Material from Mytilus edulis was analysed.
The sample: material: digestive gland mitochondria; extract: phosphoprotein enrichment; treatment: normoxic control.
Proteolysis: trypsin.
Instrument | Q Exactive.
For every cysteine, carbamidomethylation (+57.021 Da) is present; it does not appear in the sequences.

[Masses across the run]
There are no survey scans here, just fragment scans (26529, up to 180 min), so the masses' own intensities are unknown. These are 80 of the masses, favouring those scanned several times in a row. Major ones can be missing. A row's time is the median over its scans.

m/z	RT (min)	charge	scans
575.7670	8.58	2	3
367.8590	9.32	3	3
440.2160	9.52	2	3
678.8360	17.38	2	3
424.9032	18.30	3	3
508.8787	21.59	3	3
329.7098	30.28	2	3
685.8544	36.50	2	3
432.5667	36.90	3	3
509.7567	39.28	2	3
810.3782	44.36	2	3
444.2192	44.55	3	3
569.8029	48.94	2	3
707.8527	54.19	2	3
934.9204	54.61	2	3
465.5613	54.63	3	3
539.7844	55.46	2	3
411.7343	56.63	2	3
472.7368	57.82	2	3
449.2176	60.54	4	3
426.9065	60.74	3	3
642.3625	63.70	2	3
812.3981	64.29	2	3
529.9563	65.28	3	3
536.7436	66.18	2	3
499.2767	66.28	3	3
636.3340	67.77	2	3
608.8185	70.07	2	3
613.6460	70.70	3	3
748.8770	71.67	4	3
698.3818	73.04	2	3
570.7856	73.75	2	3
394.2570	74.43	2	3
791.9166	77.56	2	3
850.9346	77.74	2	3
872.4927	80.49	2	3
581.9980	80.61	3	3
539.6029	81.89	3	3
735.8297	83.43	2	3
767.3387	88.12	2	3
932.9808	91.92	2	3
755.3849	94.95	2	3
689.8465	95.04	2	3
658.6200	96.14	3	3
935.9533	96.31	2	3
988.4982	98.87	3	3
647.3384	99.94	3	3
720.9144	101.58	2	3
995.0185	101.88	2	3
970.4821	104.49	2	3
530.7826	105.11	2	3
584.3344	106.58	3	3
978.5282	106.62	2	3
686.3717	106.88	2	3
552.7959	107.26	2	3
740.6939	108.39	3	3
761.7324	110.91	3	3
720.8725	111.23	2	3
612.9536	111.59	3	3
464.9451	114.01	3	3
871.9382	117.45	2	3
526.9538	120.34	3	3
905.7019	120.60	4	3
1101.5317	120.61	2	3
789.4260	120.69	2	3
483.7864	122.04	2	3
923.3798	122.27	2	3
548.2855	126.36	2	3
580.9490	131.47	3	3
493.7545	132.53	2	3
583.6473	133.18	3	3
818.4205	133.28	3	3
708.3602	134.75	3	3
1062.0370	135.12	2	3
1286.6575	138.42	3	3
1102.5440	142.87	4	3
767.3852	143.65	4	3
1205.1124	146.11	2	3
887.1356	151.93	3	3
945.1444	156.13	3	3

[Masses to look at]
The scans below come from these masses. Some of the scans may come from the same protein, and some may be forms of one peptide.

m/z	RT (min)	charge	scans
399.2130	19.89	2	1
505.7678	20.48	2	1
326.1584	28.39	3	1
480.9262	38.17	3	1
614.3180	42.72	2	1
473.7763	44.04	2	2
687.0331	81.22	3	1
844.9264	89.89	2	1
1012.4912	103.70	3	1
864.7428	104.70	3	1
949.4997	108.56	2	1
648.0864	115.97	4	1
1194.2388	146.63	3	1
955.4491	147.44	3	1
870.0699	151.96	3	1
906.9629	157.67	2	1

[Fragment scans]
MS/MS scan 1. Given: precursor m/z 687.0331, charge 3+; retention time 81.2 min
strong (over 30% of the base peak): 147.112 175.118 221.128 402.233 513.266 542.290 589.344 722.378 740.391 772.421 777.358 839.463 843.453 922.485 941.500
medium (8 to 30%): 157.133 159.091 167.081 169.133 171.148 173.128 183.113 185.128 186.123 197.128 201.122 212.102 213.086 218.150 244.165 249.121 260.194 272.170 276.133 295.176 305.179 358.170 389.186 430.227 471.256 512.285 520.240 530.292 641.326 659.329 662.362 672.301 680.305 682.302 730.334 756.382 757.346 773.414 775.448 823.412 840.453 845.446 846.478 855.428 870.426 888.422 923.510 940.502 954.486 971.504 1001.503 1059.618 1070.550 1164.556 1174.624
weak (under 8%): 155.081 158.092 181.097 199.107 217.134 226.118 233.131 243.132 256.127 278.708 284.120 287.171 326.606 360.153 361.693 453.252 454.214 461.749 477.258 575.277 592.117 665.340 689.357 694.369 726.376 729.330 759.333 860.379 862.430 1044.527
Candidate: ALGKGDPTVTFQALEQPSAK with an M+1 precursor
P(correct): 0.99
Assignments: 147.112: y1, 218.150: y2, 305.179: y3, 402.233: y4, 530.292: y5, 659.329: y6, 772.421: y7, 843.453: y8, 971.504: y9, 185.128: b2, 542.290: b6, 740.391: b8, 839.463: b9, 940.502: b10, 201.122: y2-17, 287.171: y3-18, 512.285: y5-18, 513.266: y5-17, 641.326: y6-18, 954.486: y9-17, 477.258: y9-18^2, 722.378: b8-18, 361.693: b8-18^2, 922.485: b10-18, 461.749: b10-18^2, 1070.550: b11-17, 756.382: b15-17^2, 157.133: a2, 181.097: PT-18 internal, 186.123: GK internal, 199.107: PT internal, 213.086: DP internal, 221.128: TF-28 internal, 226.118: QP internal, 243.132: LE internal, 249.121: TF internal, 256.127: PSA internal, 276.133: FQ internal, 358.170: GKGD internal, 941.500: b10 isotope

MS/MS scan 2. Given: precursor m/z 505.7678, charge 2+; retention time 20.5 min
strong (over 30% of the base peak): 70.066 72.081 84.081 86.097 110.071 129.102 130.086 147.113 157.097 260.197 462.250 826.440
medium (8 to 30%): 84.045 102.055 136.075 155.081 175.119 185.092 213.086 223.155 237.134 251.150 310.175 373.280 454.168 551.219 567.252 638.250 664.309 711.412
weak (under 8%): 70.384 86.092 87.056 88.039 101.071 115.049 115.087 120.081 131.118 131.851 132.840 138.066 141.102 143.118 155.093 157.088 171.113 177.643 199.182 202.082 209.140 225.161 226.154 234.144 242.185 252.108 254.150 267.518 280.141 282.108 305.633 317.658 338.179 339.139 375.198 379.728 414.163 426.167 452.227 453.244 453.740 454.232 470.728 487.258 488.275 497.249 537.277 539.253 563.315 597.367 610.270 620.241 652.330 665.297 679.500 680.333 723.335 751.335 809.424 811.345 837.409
Candidate: SPDNSHLLK
P(correct): 0.99
Assignments: 147.113: y1, 260.197: y2, 373.280: y3, 597.367: y5, 711.412: y6, 826.440: y7, 462.250: y8^2, 185.092: b2, 414.163: b4, 638.250: b6, 751.335: b7, 129.102: y1-18, 130.086: y1-17, 242.185: y2-18, 453.244: y8-18^2, 453.740: y8-17^2, 282.108: b3-18, 620.241: b6-18, 157.097: a2, 723.335: a7, 497.249: prec-17^2, 202.082: NS internal, 213.086: PD internal, 223.155: HL-28 internal, 251.150: HL internal, 338.179: SHL internal, 339.139: NSH internal, 452.227: NSHL internal, 454.168: DNSH internal, 551.219: PDNSH internal, 70.066: Imm-P, 84.081: Imm-K-17, 86.097: Imm-L/I, 87.056: Imm-N, 88.039: Imm-D, 110.071: Imm-H

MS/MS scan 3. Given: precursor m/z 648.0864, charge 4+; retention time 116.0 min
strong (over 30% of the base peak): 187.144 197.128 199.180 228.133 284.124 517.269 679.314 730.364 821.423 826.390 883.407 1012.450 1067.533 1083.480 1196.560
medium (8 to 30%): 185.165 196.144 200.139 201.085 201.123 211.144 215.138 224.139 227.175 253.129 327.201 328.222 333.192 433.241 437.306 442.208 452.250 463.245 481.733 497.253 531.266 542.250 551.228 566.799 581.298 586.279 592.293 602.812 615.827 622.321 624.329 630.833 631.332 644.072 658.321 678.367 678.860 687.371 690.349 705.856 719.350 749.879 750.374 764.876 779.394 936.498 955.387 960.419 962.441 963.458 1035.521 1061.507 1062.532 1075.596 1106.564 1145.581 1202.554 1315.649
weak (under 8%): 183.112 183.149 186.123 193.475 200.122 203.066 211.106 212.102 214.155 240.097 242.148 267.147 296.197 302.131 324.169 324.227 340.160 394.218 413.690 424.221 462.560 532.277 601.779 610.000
Candidate: QLLDEHKDVVTLLAEGFSECRK with an M+2 precursor
P(correct): 0.90
Assignments: 463.245: y3, 592.293: y4, 679.314: y5, 340.160: y5^2, 826.390: y6, 413.690: y6^2, 883.407: y7, 442.208: y7^2, 1012.450: y8, 1083.480: y9, 542.250: y9^2, 1196.560: y10, 705.856: y12^2, 242.148: b2, 224.139: b2-18, 452.250: b4-18, 581.298: b5-18, 719.350: b6-17, 424.221: b7-17^2, 962.441: b8-17, 481.733: b8-17^2, 1061.507: b9-17, 531.266: b9-17^2, 630.833: b11-18^2, 631.332: b11-17^2, 687.371: b12-18^2, 214.155: a2, 328.222: TLL internal

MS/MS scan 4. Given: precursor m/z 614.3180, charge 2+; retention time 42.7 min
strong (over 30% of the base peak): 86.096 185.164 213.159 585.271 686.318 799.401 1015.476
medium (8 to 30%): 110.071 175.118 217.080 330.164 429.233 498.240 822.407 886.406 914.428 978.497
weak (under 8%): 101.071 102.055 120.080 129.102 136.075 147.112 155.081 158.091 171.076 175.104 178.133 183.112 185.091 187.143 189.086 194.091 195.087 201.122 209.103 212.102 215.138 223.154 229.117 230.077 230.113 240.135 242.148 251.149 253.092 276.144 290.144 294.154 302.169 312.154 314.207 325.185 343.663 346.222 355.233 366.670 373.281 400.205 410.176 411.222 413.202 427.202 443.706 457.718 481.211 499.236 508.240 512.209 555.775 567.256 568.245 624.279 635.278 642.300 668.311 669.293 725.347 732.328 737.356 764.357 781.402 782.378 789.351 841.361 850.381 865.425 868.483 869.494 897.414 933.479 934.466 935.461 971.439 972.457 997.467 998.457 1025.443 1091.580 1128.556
Candidate: VITDITSAHDR
P(correct): 0.99
Assignments: 175.118: y1, 290.144: y2, 427.202: y3, 498.240: y4, 585.271: y5, 686.318: y6, 343.663: y6^2, 799.401: y7, 400.205: y7^2, 914.428: y8, 457.718: y8^2, 1015.476: y9, 508.240: y9^2, 1128.556: y10, 213.159: b2, 314.207: b3, 429.233: b4, 158.091: y1-17, 410.176: y3-17, 481.211: y4-17, 567.256: y5-18, 568.245: y5-17, 668.311: y6-18, 669.293: y6-17, 782.378: y7-17, 997.467: y9-18, 998.457: y9-17, 499.236: y9-18^2, 555.775: y10-18^2, 411.222: b4-18, 185.164: a2, 171.076: TS-18 internal, 187.143: IT-28 internal, 189.086: TS internal, 201.122: DI-28 internal, 209.103: AH internal, 215.138: IT internal, 217.080: TD internal, 229.117: DI internal, 253.092: HD internal, 302.169: ITS internal, 312.154: ITD-18 internal, 330.164: ITD internal, 86.096: Imm-L/I, 110.071: Imm-H

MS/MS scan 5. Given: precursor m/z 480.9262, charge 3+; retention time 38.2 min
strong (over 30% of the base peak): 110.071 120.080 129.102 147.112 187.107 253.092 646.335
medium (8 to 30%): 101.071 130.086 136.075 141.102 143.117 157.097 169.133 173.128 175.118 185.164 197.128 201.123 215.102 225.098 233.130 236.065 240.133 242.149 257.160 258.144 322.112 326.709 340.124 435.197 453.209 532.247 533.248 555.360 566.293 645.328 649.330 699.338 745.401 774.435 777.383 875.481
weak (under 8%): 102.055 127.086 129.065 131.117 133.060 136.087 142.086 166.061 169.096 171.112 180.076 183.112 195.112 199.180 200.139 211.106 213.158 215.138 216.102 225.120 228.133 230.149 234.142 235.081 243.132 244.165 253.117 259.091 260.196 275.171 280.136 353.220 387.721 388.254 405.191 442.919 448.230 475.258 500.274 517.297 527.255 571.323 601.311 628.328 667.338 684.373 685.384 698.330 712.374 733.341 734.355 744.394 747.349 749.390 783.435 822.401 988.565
Candidate: DHSLLTKEEIQK
P(correct): 0.99
Assignments: 147.112: y1, 275.171: y2, 388.254: y3, 517.297: y4, 646.335: y5, 774.435: y6, 387.721: y6^2, 875.481: y7, 988.565: y8, 253.092: b2, 340.124: b3, 453.209: b4, 566.293: b5, 667.338: b6, 129.102: y1-18, 130.086: y1-17, 257.160: y2-18, 258.144: y2-17, 500.274: y4-17, 628.328: y5-18, 235.081: b2-18, 322.112: b3-18, 435.197: b4-18, 649.330: b6-18, 225.098: a2, 101.071: Imm-Q, 102.055: Imm-E, 110.071: Imm-H

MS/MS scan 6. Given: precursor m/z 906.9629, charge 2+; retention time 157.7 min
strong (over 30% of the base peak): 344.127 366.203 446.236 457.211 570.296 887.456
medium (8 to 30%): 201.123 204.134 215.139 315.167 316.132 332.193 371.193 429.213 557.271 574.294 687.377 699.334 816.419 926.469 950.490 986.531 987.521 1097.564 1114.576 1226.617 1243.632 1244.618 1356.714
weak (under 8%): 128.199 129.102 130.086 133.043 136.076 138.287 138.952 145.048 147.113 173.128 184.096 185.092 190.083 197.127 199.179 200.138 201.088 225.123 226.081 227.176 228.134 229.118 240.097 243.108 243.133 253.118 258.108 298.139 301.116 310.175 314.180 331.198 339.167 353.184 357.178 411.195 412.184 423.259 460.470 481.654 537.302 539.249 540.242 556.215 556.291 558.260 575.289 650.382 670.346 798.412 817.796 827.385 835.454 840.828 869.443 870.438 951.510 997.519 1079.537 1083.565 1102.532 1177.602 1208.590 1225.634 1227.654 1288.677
Candidate: unassigned

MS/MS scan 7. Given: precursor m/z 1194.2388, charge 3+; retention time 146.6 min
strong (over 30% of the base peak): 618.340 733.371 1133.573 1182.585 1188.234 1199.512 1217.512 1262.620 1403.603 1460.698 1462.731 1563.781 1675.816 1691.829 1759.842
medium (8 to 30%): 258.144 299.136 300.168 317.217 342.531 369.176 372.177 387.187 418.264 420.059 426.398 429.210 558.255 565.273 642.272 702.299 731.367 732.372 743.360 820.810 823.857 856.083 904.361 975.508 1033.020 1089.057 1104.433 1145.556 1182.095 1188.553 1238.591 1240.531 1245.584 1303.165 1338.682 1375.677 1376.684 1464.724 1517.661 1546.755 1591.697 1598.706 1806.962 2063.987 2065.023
Candidate: EKETGDEDAELWIEEIQTSIESANKDAETGLK with an M+2 precursor
P(correct): 0.65
Other possibilities: EKETGDEDAELWIEEIQ(deam)TSIESANKDAETGLK with an M+1 precursor, probability 0.35
Assignments under the best match: 317.217: y3, 418.264: y4, 618.340: y6, 733.371: y7, 975.508: y9, 1133.573: y11, 1262.620: y12, 1462.731: y14, 1563.781: y15, 1691.829: y16, 258.144: b2, 387.187: b3, 904.361: b8, 1104.433: b10, 1217.512: b11, 1403.603: b12, 702.299: b12^2, 1245.584: y12-17, 1546.755: y15-17, 369.176: b3-18, 642.272: b6-18, 1199.512: b11-18, 300.168: LW internal, 372.177: IEE internal, 429.210: ELW internal, 558.255: WIEE internal

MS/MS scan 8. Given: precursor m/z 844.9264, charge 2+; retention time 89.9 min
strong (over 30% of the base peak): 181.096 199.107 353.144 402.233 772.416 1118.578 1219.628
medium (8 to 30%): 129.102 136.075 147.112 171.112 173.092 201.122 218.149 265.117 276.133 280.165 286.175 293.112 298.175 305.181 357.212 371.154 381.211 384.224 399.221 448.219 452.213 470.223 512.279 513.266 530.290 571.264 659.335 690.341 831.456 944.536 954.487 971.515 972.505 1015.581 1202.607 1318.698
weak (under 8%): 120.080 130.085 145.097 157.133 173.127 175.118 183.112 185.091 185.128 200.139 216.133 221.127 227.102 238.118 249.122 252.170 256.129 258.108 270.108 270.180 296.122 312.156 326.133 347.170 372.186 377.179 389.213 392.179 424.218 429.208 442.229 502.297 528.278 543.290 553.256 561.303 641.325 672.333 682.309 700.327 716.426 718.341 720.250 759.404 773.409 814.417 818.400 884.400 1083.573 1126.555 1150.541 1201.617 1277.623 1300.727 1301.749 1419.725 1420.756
Candidate: GDPTVTFQALEQPSAK
P(correct): 0.99
Assignments: 147.112: y1, 218.149: y2, 305.181: y3, 402.233: y4, 530.290: y5, 659.335: y6, 772.416: y7, 971.515: y9, 1118.578: y10, 1219.628: y11, 1318.698: y12, 270.108: b3, 371.154: b4, 470.223: b5, 571.264: b6, 718.341: b7, 129.102: y1-18, 130.085: y1-17, 200.139: y2-18, 201.122: y2-17, 384.224: y4-18, 512.279: y5-18, 513.266: y5-17, 641.325: y6-18, 954.487: y9-17, 1201.617: y11-18, 1202.607: y11-17, 353.144: b4-18, 452.213: b5-18, 553.256: b6-18, 700.327: b7-18, 442.229: a5, 690.341: a7, 157.133: AL-28 internal, 171.112: PT-28 internal, 181.096: PT-18 internal, 185.091: PS internal, 185.128: AL internal, 199.107: PT internal, 221.127: TF-28 internal, 238.118: PSA-18 internal, 249.122: TF internal, 256.129: PSA internal, 258.108: EQ internal, 276.133: FQ internal, 280.165: PTV-18 internal, 298.175: PTV internal, 347.170: FQA internal, 377.179: TFQ internal, 399.221: PTVT internal, 448.219: TFQA internal, 120.080: Imm-F

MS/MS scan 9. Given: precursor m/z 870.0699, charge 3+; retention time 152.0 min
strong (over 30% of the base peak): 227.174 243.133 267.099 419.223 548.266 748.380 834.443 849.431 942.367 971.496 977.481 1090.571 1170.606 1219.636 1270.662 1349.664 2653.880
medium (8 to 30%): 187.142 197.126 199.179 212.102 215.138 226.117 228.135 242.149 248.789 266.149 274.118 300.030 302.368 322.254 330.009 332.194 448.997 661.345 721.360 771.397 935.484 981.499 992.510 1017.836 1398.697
Candidate: ETGDEDAELWIEEIQTSIESANK with an M+1 precursor
P(correct): 0.90
Assignments: 332.194: y3, 419.223: y4, 548.266: y5, 661.345: y6, 748.380: y7, 849.431: y8, 977.481: y9, 1090.571: y10, 1219.636: y11, 942.367: b9-18

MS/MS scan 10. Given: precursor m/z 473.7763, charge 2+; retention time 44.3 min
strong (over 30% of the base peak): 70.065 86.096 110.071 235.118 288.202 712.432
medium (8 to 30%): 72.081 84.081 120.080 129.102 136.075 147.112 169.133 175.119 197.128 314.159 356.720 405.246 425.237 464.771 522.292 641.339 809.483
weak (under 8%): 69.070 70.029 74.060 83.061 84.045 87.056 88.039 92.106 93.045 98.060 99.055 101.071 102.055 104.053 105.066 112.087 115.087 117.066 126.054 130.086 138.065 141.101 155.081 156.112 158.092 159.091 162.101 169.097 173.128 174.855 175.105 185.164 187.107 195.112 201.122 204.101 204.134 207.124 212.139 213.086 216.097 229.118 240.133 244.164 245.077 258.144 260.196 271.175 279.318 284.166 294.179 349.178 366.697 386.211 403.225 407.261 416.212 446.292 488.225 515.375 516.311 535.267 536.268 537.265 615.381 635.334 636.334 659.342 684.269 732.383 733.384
Candidate: HPPVIDLR
P(correct): 0.99
Assignments: 175.119: y1, 288.202: y2, 403.225: y3, 516.311: y4, 615.381: y5, 712.432: y6, 356.720: y6^2, 809.483: y7, 405.246: y7^2, 235.118: b2, 659.342: b6, 158.092: y1-17, 271.175: y2-17, 314.159: b3-18, 641.339: b6-18, 207.124: a2, 464.771: prec-18^2, 169.133: PV-28 internal, 195.112: PP internal, 197.128: PV internal, 201.122: ID-28 internal, 229.118: ID internal, 294.179: PPV internal, 407.261: PPVI internal, 425.237: PVID internal, 522.292: PPVID internal, 70.065: Imm-P, 72.081: Imm-V, 86.096: Imm-L/I, 88.039: Imm-D, 110.071: Imm-H, 112.087: Imm-R-17

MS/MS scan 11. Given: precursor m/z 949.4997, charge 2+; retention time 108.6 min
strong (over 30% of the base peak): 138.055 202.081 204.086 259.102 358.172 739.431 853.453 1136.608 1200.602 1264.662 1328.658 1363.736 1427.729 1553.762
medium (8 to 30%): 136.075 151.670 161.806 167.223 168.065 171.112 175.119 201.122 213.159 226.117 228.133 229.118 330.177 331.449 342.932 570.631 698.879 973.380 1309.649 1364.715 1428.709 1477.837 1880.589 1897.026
Candidate: none found

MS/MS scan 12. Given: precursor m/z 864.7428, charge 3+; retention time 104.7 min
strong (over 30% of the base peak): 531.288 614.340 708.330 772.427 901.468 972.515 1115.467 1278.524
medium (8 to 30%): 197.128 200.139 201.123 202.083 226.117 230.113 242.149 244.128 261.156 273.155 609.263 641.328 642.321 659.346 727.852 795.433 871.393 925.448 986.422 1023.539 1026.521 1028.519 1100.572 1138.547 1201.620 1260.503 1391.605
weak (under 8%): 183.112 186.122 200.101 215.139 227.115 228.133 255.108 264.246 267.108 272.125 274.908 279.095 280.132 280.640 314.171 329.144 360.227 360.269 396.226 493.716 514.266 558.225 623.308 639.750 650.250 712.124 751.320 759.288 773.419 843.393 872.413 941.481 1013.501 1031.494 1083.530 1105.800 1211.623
Candidate: NLEHDVYDEYLTQAEIQGNVNK
P(correct): 0.99
Assignments: 261.156: y2, 360.227: y3, 531.288: y5, 659.346: y6, 772.427: y7, 901.468: y8, 972.515: y9, 1100.572: y10, 1201.620: y11, 228.133: b2, 609.263: b5, 708.330: b6, 871.393: b7, 986.422: b8, 493.716: b8^2, 1115.467: b9, 558.225: b9^2, 1278.524: b10, 1391.605: b11, 244.128: y2-17, 514.266: y5-17, 642.321: y6-17, 1083.530: y10-17, 1260.503: b10-18, 200.139: a2, 197.128: LT-18 internal, 200.101: QA internal, 215.139: LT internal, 230.113: TQ internal, 242.149: IQ internal, 267.108: EH internal, 279.095: YD internal, 314.171: AEI internal, 329.144: QAE internal

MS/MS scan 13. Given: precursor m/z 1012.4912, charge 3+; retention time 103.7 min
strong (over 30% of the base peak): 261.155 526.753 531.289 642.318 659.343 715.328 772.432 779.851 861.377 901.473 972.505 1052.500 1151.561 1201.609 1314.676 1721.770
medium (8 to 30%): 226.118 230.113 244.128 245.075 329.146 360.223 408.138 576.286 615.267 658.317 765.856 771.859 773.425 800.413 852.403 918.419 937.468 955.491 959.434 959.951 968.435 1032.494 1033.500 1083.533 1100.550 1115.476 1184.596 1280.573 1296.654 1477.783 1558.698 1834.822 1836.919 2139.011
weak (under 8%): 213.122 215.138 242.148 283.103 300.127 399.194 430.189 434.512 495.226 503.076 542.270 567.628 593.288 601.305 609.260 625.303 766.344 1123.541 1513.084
Compared with scan 12, the neutral mass is about 443.25 Da heavier. The peaks in common include scan 12's y3, y5, y6, y7, y8, y9, y10 and y11. Shifted by that mass, divided by the ion's charge: that scan's b5 to 1052.500 (b9 here), b6 to 1151.561 (b10 here), b8^2 to 715.328 (b12^2 here), b9 to 1558.698 (b13 here), b9^2 to 779.851 (b13^2 here).
Candidate: SLDKNLEHDVYDEYLTQAEIQGNVNK
P(correct): 0.99
Assignments: 261.155: y2, 360.223: y3, 531.289: y5, 659.343: y6, 772.432: y7, 901.473: y8, 972.505: y9, 1100.550: y10, 1201.609: y11, 601.305: y11^2, 1314.676: y12, 1477.783: y13, 800.413: b7, 937.468: b8, 1052.500: b9, 526.753: b9^2, 1151.561: b10, 576.286: b10^2, 715.328: b12^2, 1558.698: b13, 779.851: b13^2, 1721.770: b14, 861.377: b14^2, 1834.822: b15, 968.435: b16^2, 1032.494: b17^2, 244.128: y2-17, 642.318: y6-17, 955.491: y9-17, 1083.533: y10-17, 542.270: y10-17^2, 1184.596: y11-17, 852.403: y15-18^2, 959.434: b16-18^2, 959.951: b16-17^2, 215.138: LT internal, 230.113: TQ internal, 242.148: IQ internal, 245.075: DE internal, 300.127: QGN internal, 329.146: QAE internal, 399.194: QGNV internal, 408.138: YDE internal, 430.189: TQAE internal

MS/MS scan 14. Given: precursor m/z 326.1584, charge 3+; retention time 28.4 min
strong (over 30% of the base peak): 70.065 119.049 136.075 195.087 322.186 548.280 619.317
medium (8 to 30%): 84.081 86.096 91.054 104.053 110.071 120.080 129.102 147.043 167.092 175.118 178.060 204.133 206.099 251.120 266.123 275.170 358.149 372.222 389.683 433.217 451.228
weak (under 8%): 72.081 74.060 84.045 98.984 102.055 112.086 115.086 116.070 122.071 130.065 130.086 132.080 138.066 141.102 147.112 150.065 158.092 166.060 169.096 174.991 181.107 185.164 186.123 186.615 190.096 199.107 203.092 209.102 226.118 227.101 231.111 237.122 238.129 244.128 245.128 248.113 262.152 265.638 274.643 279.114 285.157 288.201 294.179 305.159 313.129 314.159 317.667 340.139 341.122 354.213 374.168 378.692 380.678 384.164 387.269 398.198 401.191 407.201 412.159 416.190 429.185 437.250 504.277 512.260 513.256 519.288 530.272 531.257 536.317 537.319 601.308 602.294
Candidate: YGHAPEFR
P(correct): 0.99
Assignments: 175.118: y1, 322.186: y2, 451.228: y3, 226.118: y3^2, 548.280: y4, 274.643: y4^2, 619.317: y5, 378.692: y6^2, 407.201: y7^2, 358.149: b3, 429.185: b4, 158.092: y1-17, 305.159: y2-17, 433.217: y3-18, 530.272: y4-18, 531.257: y4-17, 265.638: y4-18^2, 601.308: y5-18, 602.294: y5-17, 398.198: y7-18^2, 340.139: b3-18, 401.191: a4, 141.102: AP-28 internal, 167.092: GH-28 internal, 169.096: AP internal, 181.107: HA-28 internal, 195.087: GH internal, 199.107: PE-28 internal, 209.102: HA internal, 227.101: PE internal, 266.123: GHA internal, 374.168: PEF internal, 70.065: Imm-P, 84.045: Imm-E-18, 102.055: Imm-E, 110.071: Imm-H, 112.086: Imm-R-17, 120.080: Imm-F, 136.075: Imm-Y

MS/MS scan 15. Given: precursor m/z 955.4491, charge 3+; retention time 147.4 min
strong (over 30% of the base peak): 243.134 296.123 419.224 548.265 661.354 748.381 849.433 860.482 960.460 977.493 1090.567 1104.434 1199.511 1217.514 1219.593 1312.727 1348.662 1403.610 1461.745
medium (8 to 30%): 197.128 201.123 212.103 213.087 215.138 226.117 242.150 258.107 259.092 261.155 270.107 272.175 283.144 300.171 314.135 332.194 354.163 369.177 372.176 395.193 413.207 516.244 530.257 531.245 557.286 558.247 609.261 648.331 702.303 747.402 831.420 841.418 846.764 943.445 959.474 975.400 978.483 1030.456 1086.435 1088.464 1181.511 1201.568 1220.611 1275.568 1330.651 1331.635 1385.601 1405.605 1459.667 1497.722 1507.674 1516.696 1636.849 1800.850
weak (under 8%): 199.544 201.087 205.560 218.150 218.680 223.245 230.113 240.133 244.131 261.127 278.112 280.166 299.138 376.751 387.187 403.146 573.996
Candidate: EKETGDEDAELWIEEIQTSIESANK
P(correct): 0.99
Assignments: 261.155: y2, 332.194: y3, 419.224: y4, 548.265: y5, 661.354: y6, 748.381: y7, 849.433: y8, 977.493: y9, 1090.567: y10, 1348.662: y12, 1461.745: y13, 387.187: b3, 975.400: b9, 1104.434: b10, 1217.514: b11, 609.261: b11^2, 1403.610: b12, 702.303: b12^2, 1516.696: b13, 244.131: y2-17, 530.257: y5-18, 531.245: y5-17, 831.420: y8-18, 959.474: y9-18, 960.460: y9-17, 1330.651: y12-18, 1331.635: y12-17, 240.133: b2-18, 369.177: b3-18, 1086.435: b10-18, 1199.511: b11-18, 1385.601: b12-18, 201.087: AE internal, 201.123: SI internal, 212.103: QT-18 internal, 215.138: EL-28 internal, 230.113: QT internal, 242.150: IQ internal, 243.134: EL internal, 259.092: EE internal, 272.175: LW-28 internal, 300.171: LW internal, 354.163: IEE-18 internal, 372.176: IEE internal, 403.146: ETGD internal

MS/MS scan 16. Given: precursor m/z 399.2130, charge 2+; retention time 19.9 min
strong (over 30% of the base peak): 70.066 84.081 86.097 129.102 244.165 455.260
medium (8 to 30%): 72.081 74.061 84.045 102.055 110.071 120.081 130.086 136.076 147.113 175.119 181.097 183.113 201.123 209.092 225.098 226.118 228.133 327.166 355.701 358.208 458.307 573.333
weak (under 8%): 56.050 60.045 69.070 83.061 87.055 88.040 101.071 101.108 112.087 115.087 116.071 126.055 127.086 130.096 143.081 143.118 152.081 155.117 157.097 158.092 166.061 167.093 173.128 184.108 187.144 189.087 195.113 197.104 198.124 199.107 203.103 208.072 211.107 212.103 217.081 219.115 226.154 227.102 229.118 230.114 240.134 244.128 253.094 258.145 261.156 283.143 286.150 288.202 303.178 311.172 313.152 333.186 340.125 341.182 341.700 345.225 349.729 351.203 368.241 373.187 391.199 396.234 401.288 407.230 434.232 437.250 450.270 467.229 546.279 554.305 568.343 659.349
Candidate: SHDLGIR
P(correct): 0.90
Assignments: 175.119: y1, 288.202: y2, 345.225: y3, 458.307: y4, 573.333: y5, 355.701: y6^2, 225.098: b2, 340.125: b3, 158.092: y1-17, 60.045: a1, 197.104: a2, 86.097: Imm-L/I, 88.040: Imm-D, 110.071: Imm-H, 112.087: Imm-R-17

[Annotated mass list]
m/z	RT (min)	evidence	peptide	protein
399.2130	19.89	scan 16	SHDLGIR	Ras GTPase-activating-like protein IQGAP1,Ras GTPase-activating-like protein IQGAP3,Ras GTPase-activating-like protein IQGAP2 (A0A8S3S8P5)
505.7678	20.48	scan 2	SPDNSHLLK	Protein-serine/threonine kinase (A0A8S3V0Z1)
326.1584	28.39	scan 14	YGHAPEFR	Protein-serine/threonine kinase (A0A8S3V0Z1)
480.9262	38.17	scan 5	DHSLLTKEEIQK	Ras GTPase-activating-like protein IQGAP1,Ras GTPase-activating-like protein IQGAP3,Ras GTPase-activating-like protein IQGAP2 (A0A8S3S8P5)
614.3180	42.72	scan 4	VITDITSAHDR	Ras GTPase-activating-like protein IQGAP1,Ras GTPase-activating-like protein IQGAP3,Ras GTPase-activating-like protein IQGAP2 (A0A8S3S8P5)
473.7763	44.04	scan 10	HPPVIDLR	Protein-serine/threonine kinase (A0A8S3V0Z1)
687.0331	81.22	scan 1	ALGKGDPTVTFQALEQPSAK with an M+1 precursor	Ras GTPase-activating-like protein IQGAP1,Ras GTPase-activating-like protein IQGAP3,Ras GTPase-activating-like protein IQGAP2 (A0A8S3S8P5)
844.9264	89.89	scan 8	GDPTVTFQALEQPSAK	Ras GTPase-activating-like protein IQGAP1,Ras GTPase-activating-like protein IQGAP3,Ras GTPase-activating-like protein IQGAP2 (A0A8S3S8P5)
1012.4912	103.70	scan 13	SLDKNLEHDVYDEYLTQAEIQGNVNK	Ras GTPase-activating-like protein IQGAP1,Ras GTPase-activating-like protein IQGAP3,Ras GTPase-activating-like protein IQGAP2 (A0A8S3S8P5)
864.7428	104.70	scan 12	NLEHDVYDEYLTQAEIQGNVNK	Ras GTPase-activating-like protein IQGAP1,Ras GTPase-activating-like protein IQGAP3,Ras GTPase-activating-like protein IQGAP2 (A0A8S3S8P5)
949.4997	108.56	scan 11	not assigned	-
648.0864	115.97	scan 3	QLLDEHKDVVTLLAEGFSECRK with an M+2 precursor	Protein-serine/threonine kinase (A0A8S3V0Z1)
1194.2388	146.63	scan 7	EKETGDEDAELWIEEIQTSIESANKDAETGLK with an M+2 precursor (uncertain)	Ras GTPase-activating-like protein IQGAP1,Ras GTPase-activating-like protein IQGAP3,Ras GTPase-activating-like protein IQGAP2 (A0A8S3S8P5)
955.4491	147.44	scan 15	EKETGDEDAELWIEEIQTSIESANK	Ras GTPase-activating-like protein IQGAP1,Ras GTPase-activating-like protein IQGAP3,Ras GTPase-activating-like protein IQGAP2 (A0A8S3S8P5)
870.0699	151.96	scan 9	ETGDEDAELWIEEIQTSIESANK with an M+1 precursor	Ras GTPase-activating-like protein IQGAP1,Ras GTPase-activating-like protein IQGAP3,Ras GTPase-activating-like protein IQGAP2 (A0A8S3S8P5)
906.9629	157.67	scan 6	not assigned	-

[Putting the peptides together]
- Scans 1, 4, 5, 7, 8, 9, 12, 13, 15 and 16: 10 peptides of Ras GTPase-activating-like protein IQGAP1,Ras GTPase-activating-like protein IQGAP3,Ras GTPase-activating-like protein IQGAP2 (MEDL_30399, A0A8S3S8P5). These scans cover residues 153-178, 206-212, 357-376, 400-431 and 507-529 of its 1441 residues.
- Scans 2, 3, 10 and 14: 4 peptides of Protein-serine/threonine kinase (MEDL_63061, A0A8S3V0Z1). These scans cover residues 77-85, 135-142, 153-174 and 242-249 of its 427 residues.